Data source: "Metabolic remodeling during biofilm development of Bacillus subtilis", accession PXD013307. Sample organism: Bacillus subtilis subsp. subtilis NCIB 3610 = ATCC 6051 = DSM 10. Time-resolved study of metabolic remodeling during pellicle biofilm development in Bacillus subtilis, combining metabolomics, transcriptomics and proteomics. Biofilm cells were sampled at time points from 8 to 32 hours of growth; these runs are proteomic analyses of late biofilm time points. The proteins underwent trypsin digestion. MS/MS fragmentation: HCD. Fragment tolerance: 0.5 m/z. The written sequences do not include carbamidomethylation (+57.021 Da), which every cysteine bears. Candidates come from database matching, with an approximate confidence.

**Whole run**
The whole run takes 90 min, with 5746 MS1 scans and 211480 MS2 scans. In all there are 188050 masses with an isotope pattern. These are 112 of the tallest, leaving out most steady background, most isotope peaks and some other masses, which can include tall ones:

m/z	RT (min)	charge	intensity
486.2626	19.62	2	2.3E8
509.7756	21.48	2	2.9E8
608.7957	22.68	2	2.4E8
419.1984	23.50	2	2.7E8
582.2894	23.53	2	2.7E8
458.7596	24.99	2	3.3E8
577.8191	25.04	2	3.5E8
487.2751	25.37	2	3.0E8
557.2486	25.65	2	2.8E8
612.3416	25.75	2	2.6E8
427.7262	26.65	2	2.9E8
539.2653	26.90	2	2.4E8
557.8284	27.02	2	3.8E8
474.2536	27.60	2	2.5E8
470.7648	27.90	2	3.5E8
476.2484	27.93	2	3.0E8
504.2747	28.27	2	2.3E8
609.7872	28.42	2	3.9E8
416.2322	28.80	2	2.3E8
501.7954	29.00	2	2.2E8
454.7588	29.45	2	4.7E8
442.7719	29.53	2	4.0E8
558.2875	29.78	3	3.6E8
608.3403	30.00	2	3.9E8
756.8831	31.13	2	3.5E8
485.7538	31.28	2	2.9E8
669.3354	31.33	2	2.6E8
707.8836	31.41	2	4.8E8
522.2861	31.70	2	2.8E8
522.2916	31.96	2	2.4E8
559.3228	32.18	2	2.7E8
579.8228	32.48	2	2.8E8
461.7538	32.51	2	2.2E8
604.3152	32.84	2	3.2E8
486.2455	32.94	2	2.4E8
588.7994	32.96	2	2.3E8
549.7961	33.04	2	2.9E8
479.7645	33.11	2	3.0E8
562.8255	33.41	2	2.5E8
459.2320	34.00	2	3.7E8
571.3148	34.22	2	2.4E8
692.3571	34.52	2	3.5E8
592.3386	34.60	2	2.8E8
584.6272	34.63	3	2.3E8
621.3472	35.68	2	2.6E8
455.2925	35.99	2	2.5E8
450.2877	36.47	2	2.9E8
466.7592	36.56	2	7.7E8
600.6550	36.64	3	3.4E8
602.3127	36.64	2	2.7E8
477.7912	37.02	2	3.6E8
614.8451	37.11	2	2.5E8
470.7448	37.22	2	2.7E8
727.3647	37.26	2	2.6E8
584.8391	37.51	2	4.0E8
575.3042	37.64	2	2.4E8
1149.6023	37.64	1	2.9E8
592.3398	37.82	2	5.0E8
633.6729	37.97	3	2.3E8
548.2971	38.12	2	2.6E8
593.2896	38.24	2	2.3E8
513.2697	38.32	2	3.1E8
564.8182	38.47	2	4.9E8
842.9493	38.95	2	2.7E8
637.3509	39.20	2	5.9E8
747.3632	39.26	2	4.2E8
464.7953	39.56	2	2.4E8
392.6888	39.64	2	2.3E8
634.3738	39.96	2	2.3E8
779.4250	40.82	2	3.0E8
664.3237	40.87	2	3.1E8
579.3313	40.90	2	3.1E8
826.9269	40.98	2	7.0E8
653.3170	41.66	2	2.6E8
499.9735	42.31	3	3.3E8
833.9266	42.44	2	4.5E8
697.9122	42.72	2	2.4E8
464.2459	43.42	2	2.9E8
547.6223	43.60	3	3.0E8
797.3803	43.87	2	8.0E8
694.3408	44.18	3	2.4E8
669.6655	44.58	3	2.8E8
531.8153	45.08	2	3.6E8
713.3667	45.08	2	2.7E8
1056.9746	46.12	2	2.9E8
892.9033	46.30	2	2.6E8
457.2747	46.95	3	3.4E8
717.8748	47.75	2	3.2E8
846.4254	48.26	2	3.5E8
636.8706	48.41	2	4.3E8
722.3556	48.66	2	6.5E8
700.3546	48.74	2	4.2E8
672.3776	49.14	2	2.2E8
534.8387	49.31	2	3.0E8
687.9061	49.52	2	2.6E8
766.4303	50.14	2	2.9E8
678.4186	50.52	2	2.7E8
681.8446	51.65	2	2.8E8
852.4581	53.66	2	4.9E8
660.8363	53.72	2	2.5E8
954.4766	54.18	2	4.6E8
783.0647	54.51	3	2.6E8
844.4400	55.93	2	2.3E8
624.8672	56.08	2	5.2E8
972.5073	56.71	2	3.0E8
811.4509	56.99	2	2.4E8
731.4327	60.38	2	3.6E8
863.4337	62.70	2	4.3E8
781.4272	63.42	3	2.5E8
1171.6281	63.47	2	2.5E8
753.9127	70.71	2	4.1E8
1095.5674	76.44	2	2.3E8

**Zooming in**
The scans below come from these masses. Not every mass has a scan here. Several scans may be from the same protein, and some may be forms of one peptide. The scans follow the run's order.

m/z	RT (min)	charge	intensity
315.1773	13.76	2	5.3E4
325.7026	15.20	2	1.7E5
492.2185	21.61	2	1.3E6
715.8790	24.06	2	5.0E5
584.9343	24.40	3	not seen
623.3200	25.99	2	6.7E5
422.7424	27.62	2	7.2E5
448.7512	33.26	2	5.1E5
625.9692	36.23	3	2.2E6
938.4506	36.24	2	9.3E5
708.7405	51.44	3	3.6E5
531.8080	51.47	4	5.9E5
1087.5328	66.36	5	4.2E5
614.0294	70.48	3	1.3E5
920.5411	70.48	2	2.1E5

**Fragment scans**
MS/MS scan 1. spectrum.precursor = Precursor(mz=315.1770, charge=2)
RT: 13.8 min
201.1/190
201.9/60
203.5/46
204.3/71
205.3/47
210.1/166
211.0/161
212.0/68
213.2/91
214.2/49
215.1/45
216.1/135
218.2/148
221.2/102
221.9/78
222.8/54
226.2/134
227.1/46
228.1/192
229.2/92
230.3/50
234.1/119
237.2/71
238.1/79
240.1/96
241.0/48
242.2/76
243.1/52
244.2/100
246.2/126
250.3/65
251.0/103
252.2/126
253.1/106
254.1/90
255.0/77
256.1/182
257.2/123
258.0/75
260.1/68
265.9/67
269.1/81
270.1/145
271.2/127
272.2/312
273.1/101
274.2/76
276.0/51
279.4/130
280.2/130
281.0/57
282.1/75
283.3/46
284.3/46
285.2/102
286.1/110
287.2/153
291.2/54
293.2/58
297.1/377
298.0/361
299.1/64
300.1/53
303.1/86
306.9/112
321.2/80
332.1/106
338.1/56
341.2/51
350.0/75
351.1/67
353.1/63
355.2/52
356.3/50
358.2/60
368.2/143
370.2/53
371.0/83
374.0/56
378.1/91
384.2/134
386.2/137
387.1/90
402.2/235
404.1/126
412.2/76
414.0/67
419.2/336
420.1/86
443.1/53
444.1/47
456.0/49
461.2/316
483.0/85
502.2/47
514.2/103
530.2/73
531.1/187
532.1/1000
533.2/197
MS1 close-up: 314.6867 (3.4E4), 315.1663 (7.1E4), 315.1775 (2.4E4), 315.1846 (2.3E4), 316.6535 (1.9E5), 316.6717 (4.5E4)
Peak labels: none
Plausible peptides: not identified

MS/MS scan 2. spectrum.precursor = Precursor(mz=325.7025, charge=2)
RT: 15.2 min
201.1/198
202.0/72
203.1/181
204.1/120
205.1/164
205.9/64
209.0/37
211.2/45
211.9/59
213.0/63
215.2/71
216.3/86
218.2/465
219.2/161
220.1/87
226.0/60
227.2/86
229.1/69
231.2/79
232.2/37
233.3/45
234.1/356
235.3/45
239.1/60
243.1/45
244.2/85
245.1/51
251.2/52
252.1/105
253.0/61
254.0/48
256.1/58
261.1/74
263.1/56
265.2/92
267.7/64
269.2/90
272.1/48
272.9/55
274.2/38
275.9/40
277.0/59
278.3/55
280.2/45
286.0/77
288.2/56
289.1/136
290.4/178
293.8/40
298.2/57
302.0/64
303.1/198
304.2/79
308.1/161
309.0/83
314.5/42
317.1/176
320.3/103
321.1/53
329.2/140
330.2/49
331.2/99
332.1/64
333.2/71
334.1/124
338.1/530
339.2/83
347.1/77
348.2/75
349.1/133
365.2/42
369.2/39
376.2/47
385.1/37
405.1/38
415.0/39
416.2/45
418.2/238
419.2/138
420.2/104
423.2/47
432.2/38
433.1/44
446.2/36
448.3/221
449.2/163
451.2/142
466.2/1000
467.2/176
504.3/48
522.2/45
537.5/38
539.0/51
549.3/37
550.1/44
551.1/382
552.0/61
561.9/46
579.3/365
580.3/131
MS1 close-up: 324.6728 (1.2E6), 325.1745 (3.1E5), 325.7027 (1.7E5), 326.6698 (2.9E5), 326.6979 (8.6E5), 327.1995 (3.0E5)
Peak labels: none
Plausible peptides: unidentified

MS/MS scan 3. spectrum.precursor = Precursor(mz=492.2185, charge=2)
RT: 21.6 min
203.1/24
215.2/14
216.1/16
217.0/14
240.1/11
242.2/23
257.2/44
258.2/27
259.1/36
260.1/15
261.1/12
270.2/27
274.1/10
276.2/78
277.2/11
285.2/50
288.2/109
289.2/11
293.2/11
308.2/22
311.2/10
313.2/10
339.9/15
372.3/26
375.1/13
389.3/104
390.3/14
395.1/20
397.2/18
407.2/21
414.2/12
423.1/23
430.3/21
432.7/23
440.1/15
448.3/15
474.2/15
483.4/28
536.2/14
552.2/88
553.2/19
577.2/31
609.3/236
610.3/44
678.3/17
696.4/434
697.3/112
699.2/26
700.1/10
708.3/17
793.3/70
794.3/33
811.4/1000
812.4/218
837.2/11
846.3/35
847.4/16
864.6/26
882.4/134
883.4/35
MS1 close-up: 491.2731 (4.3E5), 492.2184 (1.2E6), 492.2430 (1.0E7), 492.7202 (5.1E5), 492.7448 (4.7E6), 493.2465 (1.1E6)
Peak labels:
| m/z | ion |
|---|---|
| 389.3 | y3-H2O |
| 276.2 | y2 |
| 285.2 | b2 |
| 257.2 | a2 |
| 259.1 | y2-NH3 |
| 846.3 | y6 |
| 577.2 | b4 |
| 699.2 | y5 |
| 430.3 | b3-H2O |
| 407.2 | y3 |
| 847.4 | y6 iso1 |
| 390.3 | y3-H2O iso1 |
| 700.1 | y5 iso1 |
Plausible peptides:
1) HFYEMEK (confidence 90%)
Source protein: Anti-sigma-W factor RsiW (rsiW, Q45588)

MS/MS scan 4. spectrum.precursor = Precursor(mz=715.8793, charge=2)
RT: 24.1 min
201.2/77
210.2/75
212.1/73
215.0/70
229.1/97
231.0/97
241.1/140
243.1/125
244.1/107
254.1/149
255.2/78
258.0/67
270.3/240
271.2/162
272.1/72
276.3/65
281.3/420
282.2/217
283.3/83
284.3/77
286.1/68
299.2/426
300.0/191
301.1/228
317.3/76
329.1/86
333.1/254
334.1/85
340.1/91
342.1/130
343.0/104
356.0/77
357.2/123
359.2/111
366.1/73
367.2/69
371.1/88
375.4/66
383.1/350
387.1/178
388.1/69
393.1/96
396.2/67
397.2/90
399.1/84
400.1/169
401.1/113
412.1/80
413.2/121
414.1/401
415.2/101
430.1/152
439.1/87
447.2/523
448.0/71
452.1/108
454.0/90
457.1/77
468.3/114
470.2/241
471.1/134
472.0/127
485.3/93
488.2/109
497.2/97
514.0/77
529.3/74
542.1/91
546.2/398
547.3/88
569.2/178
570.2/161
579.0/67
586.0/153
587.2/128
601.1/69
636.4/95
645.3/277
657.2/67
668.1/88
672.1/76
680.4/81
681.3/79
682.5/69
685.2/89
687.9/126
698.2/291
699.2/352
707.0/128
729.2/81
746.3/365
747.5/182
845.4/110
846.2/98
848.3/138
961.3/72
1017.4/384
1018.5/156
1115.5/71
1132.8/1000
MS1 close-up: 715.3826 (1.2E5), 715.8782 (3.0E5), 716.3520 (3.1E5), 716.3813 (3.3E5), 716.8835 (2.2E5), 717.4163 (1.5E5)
Peak labels:
| m/z | ion |
|---|---|
| 447.2 | y4 |
| 299.2 | b3 |
| 281.3 | b3-H2O |
| 414.1 | b4 |
| 546.2 | y5 |
| 1017.4 | y10 |
| 746.3 | y7 |
| 645.3 | y6 |
| 333.1 | y3 |
| 747.5 | y7 iso1 |
| 569.2 | b6-NH3 |
| 1018.5 | y10 iso1 |
| 430.1 | y4-NH3 |
| 707.0 | parent-H2O(2+) |
| 845.4 | y8 |
| 415.2 | b4 iso1 |
| 397.2 | b4-NH3 |
| 685.2 | b7 |
| 547.3 | y5 iso1 |
| 1115.5 | y11-NH3 |
| 448.0 | y4 iso1 |
| 258.0 | y2-H2O |
| 396.2 | b4-H2O |
Plausible peptides:
1) GKIDGDVTVVNGEK (confidence 99%)
Source protein: Anti-sigma-W factor RsiW (rsiW, Q45588)

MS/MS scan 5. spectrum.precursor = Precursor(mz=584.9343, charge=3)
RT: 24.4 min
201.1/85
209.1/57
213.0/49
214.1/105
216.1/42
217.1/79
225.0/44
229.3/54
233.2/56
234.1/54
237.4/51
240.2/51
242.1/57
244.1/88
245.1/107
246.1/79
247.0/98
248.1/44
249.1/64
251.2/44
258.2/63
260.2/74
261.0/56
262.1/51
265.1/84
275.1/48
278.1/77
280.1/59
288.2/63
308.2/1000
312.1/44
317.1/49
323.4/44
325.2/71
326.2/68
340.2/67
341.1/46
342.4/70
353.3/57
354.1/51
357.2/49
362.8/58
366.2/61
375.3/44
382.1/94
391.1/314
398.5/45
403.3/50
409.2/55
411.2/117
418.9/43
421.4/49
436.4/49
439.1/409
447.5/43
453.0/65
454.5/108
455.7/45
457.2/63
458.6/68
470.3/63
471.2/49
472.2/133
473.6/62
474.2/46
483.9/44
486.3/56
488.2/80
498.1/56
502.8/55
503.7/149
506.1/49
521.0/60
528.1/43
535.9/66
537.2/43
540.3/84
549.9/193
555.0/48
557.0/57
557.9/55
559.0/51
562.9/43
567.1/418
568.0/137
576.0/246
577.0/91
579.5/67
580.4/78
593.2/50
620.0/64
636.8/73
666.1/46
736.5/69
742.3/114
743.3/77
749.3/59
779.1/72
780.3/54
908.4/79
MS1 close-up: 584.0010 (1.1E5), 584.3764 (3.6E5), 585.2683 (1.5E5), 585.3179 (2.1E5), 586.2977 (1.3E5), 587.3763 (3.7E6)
Peak labels:
| m/z | ion |
|---|---|
| 503.7 | y12(3+) |
| 245.1 | b2 |
| 382.1 | b3 |
| 488.2 | b8(2+) |
| 537.2 | y4 |
Plausible peptides:
1) DEHVLNEHLETCEK (confidence 98%)
Source protein: Anti-sigma-W factor RsiW (rsiW, Q45588)

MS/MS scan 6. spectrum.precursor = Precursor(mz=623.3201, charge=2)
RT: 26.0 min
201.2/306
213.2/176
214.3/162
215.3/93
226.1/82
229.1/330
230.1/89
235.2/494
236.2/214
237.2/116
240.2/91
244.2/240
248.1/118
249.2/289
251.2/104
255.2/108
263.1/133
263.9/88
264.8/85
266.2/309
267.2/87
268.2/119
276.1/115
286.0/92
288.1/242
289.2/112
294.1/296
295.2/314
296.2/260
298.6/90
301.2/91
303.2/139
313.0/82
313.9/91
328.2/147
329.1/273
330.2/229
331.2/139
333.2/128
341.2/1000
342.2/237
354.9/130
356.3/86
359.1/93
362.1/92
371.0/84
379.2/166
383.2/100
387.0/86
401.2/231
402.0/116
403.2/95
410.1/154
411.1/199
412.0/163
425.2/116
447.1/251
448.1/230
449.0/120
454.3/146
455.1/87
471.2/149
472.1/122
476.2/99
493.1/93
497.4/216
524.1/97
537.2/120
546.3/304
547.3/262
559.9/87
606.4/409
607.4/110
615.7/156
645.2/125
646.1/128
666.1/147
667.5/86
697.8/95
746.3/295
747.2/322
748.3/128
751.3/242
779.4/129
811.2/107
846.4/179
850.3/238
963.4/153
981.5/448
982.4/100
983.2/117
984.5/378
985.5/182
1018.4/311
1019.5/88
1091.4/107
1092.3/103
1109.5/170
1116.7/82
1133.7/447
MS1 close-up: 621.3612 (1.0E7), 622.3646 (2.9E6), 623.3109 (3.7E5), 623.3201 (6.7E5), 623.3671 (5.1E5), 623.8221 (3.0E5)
Against scan 4, the neutral mass is about 185.12 Da lighter. The peaks in common include scan 4's y3, y4, y5, y6 and y7. Moved by the same mass: that scan's b4 to 229.1 (b2 here).
Peak labels:
| m/z | ion |
|---|---|
| 229.1 | b2 |
| 201.2 | a2 |
| 546.3 | y5 |
| 746.3 | y7 |
| 447.1 | y4 |
| 401.2 | b4 |
| 333.2 | y3 |
| 645.2 | y6 |
| 268.2 | b3-H2O |
| 276.1 | y2 |
| 383.2 | b4-H2O |
| 286.0 | b3 |
Plausible peptides:
1) IDGDVTVVNGEK (confidence 90%)
Source protein: Anti-sigma-W factor RsiW (rsiW, Q45588)

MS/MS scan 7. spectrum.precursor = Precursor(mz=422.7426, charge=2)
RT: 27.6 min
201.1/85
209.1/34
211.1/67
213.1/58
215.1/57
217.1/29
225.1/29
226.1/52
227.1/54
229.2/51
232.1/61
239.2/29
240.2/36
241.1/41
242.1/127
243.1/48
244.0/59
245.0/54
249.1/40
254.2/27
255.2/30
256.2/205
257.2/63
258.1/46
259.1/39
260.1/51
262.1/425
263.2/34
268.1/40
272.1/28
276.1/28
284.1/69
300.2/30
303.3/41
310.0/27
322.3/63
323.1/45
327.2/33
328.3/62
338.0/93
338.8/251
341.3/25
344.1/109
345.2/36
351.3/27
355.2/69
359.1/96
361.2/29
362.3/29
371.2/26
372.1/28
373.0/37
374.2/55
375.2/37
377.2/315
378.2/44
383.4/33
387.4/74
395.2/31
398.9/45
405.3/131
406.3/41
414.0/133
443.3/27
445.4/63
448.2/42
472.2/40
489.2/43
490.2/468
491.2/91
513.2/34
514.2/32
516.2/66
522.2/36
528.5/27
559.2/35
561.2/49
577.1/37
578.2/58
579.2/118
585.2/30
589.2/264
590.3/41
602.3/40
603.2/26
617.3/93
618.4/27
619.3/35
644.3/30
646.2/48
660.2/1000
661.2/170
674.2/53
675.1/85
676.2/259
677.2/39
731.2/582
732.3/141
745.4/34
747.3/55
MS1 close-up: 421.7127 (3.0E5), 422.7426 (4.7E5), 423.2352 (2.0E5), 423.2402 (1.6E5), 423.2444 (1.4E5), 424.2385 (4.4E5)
Peak labels:
| m/z | ion |
|---|---|
| 660.2 | y6 |
| 731.2 | y7 |
| 490.2 | y4 |
| 262.1 | y2 |
| 377.2 | y3 |
| 589.2 | y5 |
| 256.2 | b3 |
| 661.2 | y6 iso1 |
| 732.3 | y7 iso1 |
| 414.0 | parent-H2O(2+) |
| 359.1 | y3-H2O |
| 491.2 | y4 iso1 |
| 355.2 | b4 |
| 378.2 | y3 iso1 |
| 590.3 | y5 iso1 |
Plausible peptides:
1) LAAVLDDK (confidence 99%)
Source protein: UDP-N-acetylbacillosamine N-acetyltransferase (epsM, P71063)

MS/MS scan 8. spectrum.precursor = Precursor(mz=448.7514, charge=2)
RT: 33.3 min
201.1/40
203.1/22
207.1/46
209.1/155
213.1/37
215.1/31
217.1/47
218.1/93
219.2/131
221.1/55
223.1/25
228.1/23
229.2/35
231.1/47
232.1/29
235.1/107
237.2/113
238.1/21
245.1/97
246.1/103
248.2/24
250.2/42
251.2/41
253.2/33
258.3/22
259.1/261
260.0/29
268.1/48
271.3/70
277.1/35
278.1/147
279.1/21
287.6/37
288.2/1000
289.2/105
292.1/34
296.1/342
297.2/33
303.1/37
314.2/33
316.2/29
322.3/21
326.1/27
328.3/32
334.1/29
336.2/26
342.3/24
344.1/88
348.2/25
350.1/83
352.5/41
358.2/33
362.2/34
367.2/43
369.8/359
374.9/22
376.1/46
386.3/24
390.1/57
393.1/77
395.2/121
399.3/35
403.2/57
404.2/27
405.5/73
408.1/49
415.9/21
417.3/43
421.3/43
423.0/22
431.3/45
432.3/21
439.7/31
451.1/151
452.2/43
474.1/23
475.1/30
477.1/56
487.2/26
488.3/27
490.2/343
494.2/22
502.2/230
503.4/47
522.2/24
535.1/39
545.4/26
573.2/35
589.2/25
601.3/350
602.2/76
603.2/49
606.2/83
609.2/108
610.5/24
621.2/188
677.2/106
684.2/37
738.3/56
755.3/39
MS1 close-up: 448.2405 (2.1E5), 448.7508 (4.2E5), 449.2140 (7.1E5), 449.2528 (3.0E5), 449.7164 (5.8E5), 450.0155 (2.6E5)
Peak labels: none
Plausible peptides: unknown

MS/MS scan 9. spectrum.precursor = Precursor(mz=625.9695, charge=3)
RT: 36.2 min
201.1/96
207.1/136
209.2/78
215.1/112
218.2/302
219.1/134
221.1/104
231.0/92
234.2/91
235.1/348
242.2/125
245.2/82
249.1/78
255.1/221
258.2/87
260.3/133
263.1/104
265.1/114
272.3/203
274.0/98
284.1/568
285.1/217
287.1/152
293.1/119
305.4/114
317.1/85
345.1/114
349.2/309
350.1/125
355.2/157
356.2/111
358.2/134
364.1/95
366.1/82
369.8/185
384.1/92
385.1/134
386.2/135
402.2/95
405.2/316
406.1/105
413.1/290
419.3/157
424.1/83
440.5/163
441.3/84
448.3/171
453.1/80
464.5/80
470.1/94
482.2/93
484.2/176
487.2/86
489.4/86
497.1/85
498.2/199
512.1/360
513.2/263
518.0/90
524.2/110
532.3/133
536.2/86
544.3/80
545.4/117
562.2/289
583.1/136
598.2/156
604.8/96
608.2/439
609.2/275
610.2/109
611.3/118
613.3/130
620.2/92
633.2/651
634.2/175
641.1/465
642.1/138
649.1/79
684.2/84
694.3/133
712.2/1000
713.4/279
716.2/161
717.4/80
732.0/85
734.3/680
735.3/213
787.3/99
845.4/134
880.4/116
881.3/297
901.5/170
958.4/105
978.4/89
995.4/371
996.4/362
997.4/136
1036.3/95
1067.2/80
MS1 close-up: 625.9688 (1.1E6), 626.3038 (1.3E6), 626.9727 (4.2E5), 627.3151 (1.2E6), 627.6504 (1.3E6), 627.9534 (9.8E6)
Peak labels:
| m/z | ion |
|---|---|
| 712.2 | b7 |
| 734.3 | y7 |
| 633.2 | y6 |
| 641.1 | b6 |
| 995.4 | b10 |
| 512.1 | b5 |
| 405.2 | b8(2+) |
| 349.2 | y3 |
| 218.2 | y2 |
| 881.3 | y8 |
| 413.1 | b4 |
| 562.2 | y5 |
| 713.4 | b7 iso1 |
| 735.3 | y7 iso1 |
| 498.2 | b10(2+) |
| 634.2 | y6 iso1 |
| 448.3 | y4 |
| 642.1 | b6 iso1 |
| 207.1 | b4(2+) |
| 880.4 | b9 |
| 201.1 | y2-NH3 |
| 544.3 | y5-H2O |
Plausible peptides:
1) STSHVEAPADFTANVMAK (confidence 99%)
Source protein: Anti-sigma-W factor RsiW (rsiW, Q45588)

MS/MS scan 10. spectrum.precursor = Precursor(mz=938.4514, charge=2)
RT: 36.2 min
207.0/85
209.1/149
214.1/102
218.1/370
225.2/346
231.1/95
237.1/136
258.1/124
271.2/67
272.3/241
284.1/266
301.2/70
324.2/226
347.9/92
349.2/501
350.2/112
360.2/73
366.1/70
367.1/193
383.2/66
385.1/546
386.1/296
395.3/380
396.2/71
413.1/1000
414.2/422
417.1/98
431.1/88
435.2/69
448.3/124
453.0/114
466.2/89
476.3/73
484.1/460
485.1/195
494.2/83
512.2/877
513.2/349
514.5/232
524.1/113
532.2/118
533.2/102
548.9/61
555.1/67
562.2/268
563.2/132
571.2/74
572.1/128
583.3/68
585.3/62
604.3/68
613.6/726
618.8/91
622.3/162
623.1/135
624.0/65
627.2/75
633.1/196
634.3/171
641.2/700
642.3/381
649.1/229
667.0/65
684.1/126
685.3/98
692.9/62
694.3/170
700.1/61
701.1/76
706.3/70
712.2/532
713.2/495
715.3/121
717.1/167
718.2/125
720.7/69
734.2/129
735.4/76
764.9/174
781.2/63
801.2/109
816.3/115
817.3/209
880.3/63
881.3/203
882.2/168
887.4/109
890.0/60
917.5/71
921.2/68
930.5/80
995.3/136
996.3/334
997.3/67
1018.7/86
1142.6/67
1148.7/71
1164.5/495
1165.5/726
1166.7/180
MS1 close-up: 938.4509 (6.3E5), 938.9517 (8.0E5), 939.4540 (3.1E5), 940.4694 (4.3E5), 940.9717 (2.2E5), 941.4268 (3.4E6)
The same neutral mass as scan 9, in a different charge state and at about the same time. The peaks in common include that scan's b10, y2, y3, y4, y5, y6, y7 and y8.
Peak labels:
| m/z | ion |
|---|---|
| 413.1 | b4 |
| 512.2 | b5 |
| 641.2 | b6 |
| 385.1 | a4 |
| 712.2 | b7 |
| 349.2 | y3 |
| 1164.5 | y11 |
| 642.3 | b6 iso1 |
| 218.1 | y2 |
| 513.2 | b5 iso1 |
| 996.3 | y9 |
| 562.2 | y5 |
| 881.3 | y8 |
| 633.1 | y6 |
| 694.3 | b7-H2O |
| 995.3 | b10 |
| 563.2 | y5 iso1 |
| 734.2 | y7 |
| 258.1 | b3-H2O |
| 448.3 | y4 |
| 350.2 | y3 iso1 |
| 494.2 | b5-H2O |
| 735.4 | y7 iso1 |
| 997.3 | y9 iso1 |
| 781.2 | a8 |
| 880.3 | b9 |
Plausible peptides:
1) STSHVEAPADFTANVMAK (confidence 99%)
Source protein: Anti-sigma-W factor RsiW (rsiW, Q45588)

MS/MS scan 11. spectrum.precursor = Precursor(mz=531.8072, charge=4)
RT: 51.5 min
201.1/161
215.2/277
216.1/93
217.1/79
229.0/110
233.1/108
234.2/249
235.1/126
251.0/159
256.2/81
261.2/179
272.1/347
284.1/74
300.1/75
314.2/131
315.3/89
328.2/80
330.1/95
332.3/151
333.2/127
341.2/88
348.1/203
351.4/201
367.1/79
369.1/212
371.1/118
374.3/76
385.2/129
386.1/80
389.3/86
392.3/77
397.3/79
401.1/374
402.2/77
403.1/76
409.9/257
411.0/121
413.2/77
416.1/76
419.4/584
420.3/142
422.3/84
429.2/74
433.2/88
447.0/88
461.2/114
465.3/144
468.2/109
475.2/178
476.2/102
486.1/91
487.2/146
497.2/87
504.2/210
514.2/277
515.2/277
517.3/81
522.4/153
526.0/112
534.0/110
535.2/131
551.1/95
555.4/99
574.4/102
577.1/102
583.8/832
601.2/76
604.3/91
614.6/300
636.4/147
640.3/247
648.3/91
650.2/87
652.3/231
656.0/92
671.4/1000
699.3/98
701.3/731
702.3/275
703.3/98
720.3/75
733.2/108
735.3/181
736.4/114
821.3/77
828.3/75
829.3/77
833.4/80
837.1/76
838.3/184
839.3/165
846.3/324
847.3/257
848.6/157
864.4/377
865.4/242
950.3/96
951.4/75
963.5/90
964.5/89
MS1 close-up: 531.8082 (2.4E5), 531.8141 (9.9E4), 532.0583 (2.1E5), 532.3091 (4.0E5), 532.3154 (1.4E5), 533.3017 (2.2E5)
Peak labels:
| m/z | ion |
|---|---|
| 583.8 | y11(2+) |
| 701.3 | y7 |
| 846.3 | b8 |
| 614.6 | y17(3+) |
| 702.3 | y7 iso1 |
| 234.2 | y2 |
| 838.3 | y8 |
| 699.3 | b7 |
| 604.3 | y6 |
| 341.2 | b4 |
| 256.2 | a3 |
| 517.3 | y5 |
| 821.3 | y8-NH3 |
| 829.3 | b8-NH3 |
| 284.1 | b3 |
| 429.2 | y4-NH3 |
Plausible peptides:
1) LGLGKDDFITLIHPSAIVSK (confidence 99%)
Source protein: UDP-N-acetylbacillosamine N-acetyltransferase (epsM, P71063)

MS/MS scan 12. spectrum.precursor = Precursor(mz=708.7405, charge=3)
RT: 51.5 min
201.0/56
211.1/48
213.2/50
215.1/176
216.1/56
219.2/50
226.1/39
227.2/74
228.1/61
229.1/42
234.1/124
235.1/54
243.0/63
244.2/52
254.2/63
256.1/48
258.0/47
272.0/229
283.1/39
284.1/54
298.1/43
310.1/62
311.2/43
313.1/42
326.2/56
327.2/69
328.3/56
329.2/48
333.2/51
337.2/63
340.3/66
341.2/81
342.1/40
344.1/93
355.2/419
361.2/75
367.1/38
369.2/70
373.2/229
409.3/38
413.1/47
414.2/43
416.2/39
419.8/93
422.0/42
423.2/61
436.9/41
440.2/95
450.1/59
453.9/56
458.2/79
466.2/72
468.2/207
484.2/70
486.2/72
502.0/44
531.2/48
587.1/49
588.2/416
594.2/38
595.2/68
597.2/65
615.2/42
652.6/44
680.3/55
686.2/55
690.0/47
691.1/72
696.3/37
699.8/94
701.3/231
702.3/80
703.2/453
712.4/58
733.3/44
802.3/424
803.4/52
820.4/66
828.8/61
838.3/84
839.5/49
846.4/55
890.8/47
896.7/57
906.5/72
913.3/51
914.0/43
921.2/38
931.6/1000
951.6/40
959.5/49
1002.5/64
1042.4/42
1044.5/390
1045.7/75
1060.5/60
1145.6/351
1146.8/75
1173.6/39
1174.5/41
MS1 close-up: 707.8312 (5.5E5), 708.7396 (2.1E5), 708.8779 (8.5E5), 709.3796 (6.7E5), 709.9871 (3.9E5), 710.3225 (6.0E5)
Same neutral mass as scan 11, in a different charge state and at about the same time. The peaks in common include scan 11's b3, b4, b8, y2, y7 and y8.
Peak labels:
| m/z | ion |
|---|---|
| 931.6 | a9 |
| 701.3 | y7 |
| 234.1 | y2 |
| 419.8 | y8(2+) |
| 838.3 | y8 |
| 341.2 | b4 |
| 702.3 | y7 iso1 |
| 1060.5 | b10 |
| 846.4 | b8 |
| 284.1 | b3 |
| 333.2 | y3 |
| 839.5 | y8 iso1 |
| 959.5 | b9 |
| 951.6 | y9 |
| 1173.6 | b11 |
Plausible peptides:
1) LGLGKDDFITLIHPSAIVSK (confidence 99%)
Source protein: UDP-N-acetylbacillosamine N-acetyltransferase (epsM, P71063)

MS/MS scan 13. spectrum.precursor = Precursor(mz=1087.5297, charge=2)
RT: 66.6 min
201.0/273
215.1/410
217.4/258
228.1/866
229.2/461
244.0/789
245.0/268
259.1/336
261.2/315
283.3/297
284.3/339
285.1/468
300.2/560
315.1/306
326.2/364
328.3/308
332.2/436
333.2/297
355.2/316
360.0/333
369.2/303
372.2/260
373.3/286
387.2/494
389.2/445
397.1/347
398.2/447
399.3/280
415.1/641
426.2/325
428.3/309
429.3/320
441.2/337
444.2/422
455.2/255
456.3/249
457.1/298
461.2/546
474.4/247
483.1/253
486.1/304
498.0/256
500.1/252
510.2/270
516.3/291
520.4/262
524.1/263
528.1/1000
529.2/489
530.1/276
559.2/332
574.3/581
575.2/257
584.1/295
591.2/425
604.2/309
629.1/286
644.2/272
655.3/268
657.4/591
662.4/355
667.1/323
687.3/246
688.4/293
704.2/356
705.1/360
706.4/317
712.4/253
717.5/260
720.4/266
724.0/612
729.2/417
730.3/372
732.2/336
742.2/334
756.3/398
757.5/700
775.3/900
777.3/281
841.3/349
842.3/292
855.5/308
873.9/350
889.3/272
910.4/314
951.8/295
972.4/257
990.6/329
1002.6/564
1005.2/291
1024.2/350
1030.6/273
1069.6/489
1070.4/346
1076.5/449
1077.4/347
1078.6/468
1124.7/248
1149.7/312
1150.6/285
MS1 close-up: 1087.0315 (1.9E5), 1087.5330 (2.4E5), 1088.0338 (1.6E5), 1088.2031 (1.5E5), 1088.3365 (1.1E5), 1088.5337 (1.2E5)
Peak labels: none
Plausible peptides: no reliable match

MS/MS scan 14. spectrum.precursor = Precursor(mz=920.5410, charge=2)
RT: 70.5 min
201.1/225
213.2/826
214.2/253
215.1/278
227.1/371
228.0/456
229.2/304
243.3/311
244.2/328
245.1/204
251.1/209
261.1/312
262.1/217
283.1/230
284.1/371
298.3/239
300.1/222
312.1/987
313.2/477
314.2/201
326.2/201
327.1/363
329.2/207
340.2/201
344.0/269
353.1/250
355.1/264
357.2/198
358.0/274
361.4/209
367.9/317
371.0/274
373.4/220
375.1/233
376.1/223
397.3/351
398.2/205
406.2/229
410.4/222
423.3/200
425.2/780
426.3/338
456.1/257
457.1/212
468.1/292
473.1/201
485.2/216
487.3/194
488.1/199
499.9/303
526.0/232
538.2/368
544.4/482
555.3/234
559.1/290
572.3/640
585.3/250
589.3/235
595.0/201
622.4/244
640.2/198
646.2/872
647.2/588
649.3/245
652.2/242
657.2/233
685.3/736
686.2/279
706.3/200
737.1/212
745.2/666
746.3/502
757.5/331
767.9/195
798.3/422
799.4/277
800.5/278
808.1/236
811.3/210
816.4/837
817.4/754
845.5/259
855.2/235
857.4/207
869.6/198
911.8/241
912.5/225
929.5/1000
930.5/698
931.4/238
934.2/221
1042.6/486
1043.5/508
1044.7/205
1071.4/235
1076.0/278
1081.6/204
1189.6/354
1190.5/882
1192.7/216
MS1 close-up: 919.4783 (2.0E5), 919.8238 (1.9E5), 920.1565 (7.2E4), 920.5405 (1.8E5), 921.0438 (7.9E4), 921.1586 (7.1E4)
Peak labels:
| m/z | ion |
|---|---|
| 929.5 | y9 |
| 646.2 | y6 |
| 816.4 | y8 |
| 930.5 | y9 iso1 |
| 745.2 | y7 |
| 1042.6 | y10 |
| 798.3 | b7 |
| 227.1 | b2 |
| 538.2 | b5 |
| 1189.6 | y11 |
| 799.4 | b7 iso1 |
| 589.3 | y5 |
Plausible peptides:
1) LIPDVLFLIAVGNNSVR (confidence 99%)
Source protein: UDP-N-acetylbacillosamine N-acetyltransferase (epsM, P71063)

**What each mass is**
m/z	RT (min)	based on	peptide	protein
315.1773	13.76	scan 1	unknown	-
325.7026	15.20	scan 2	unknown	-
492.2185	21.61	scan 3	HFYEMEK	rsiW
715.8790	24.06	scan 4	GKIDGDVTVVNGEK	rsiW
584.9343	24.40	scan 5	DEHVLNEHLETCEK	rsiW
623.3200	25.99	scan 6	IDGDVTVVNGEK	rsiW
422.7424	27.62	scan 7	LAAVLDDK	epsM
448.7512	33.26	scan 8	unknown	-
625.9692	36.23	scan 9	STSHVEAPADFTANVMAK	rsiW
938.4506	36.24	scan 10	STSHVEAPADFTANVMAK	rsiW
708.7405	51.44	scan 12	LGLGKDDFITLIHPSAIVSK	epsM
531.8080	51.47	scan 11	LGLGKDDFITLIHPSAIVSK	epsM
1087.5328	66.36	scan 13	unknown	-
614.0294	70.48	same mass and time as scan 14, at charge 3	LIPDVLFLIAVGNNSVR	epsM
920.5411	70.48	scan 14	LIPDVLFLIAVGNNSVR	epsM

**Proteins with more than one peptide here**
- Scans 3, 4, 5, 6, 9 and 10: 5 peptides of Anti-sigma-W factor RsiW (rsiW, Q45588). These scans cover residues 23-36, 40-46, 53-70 and 152-165 of its 208 residues.
- Scans 7, 11, 12 and 14: 3 peptides of UDP-N-acetylbacillosamine N-acetyltransferase (epsM, P71063). These scans cover residues 28-35, 59-75 and 82-101 of its 216 residues.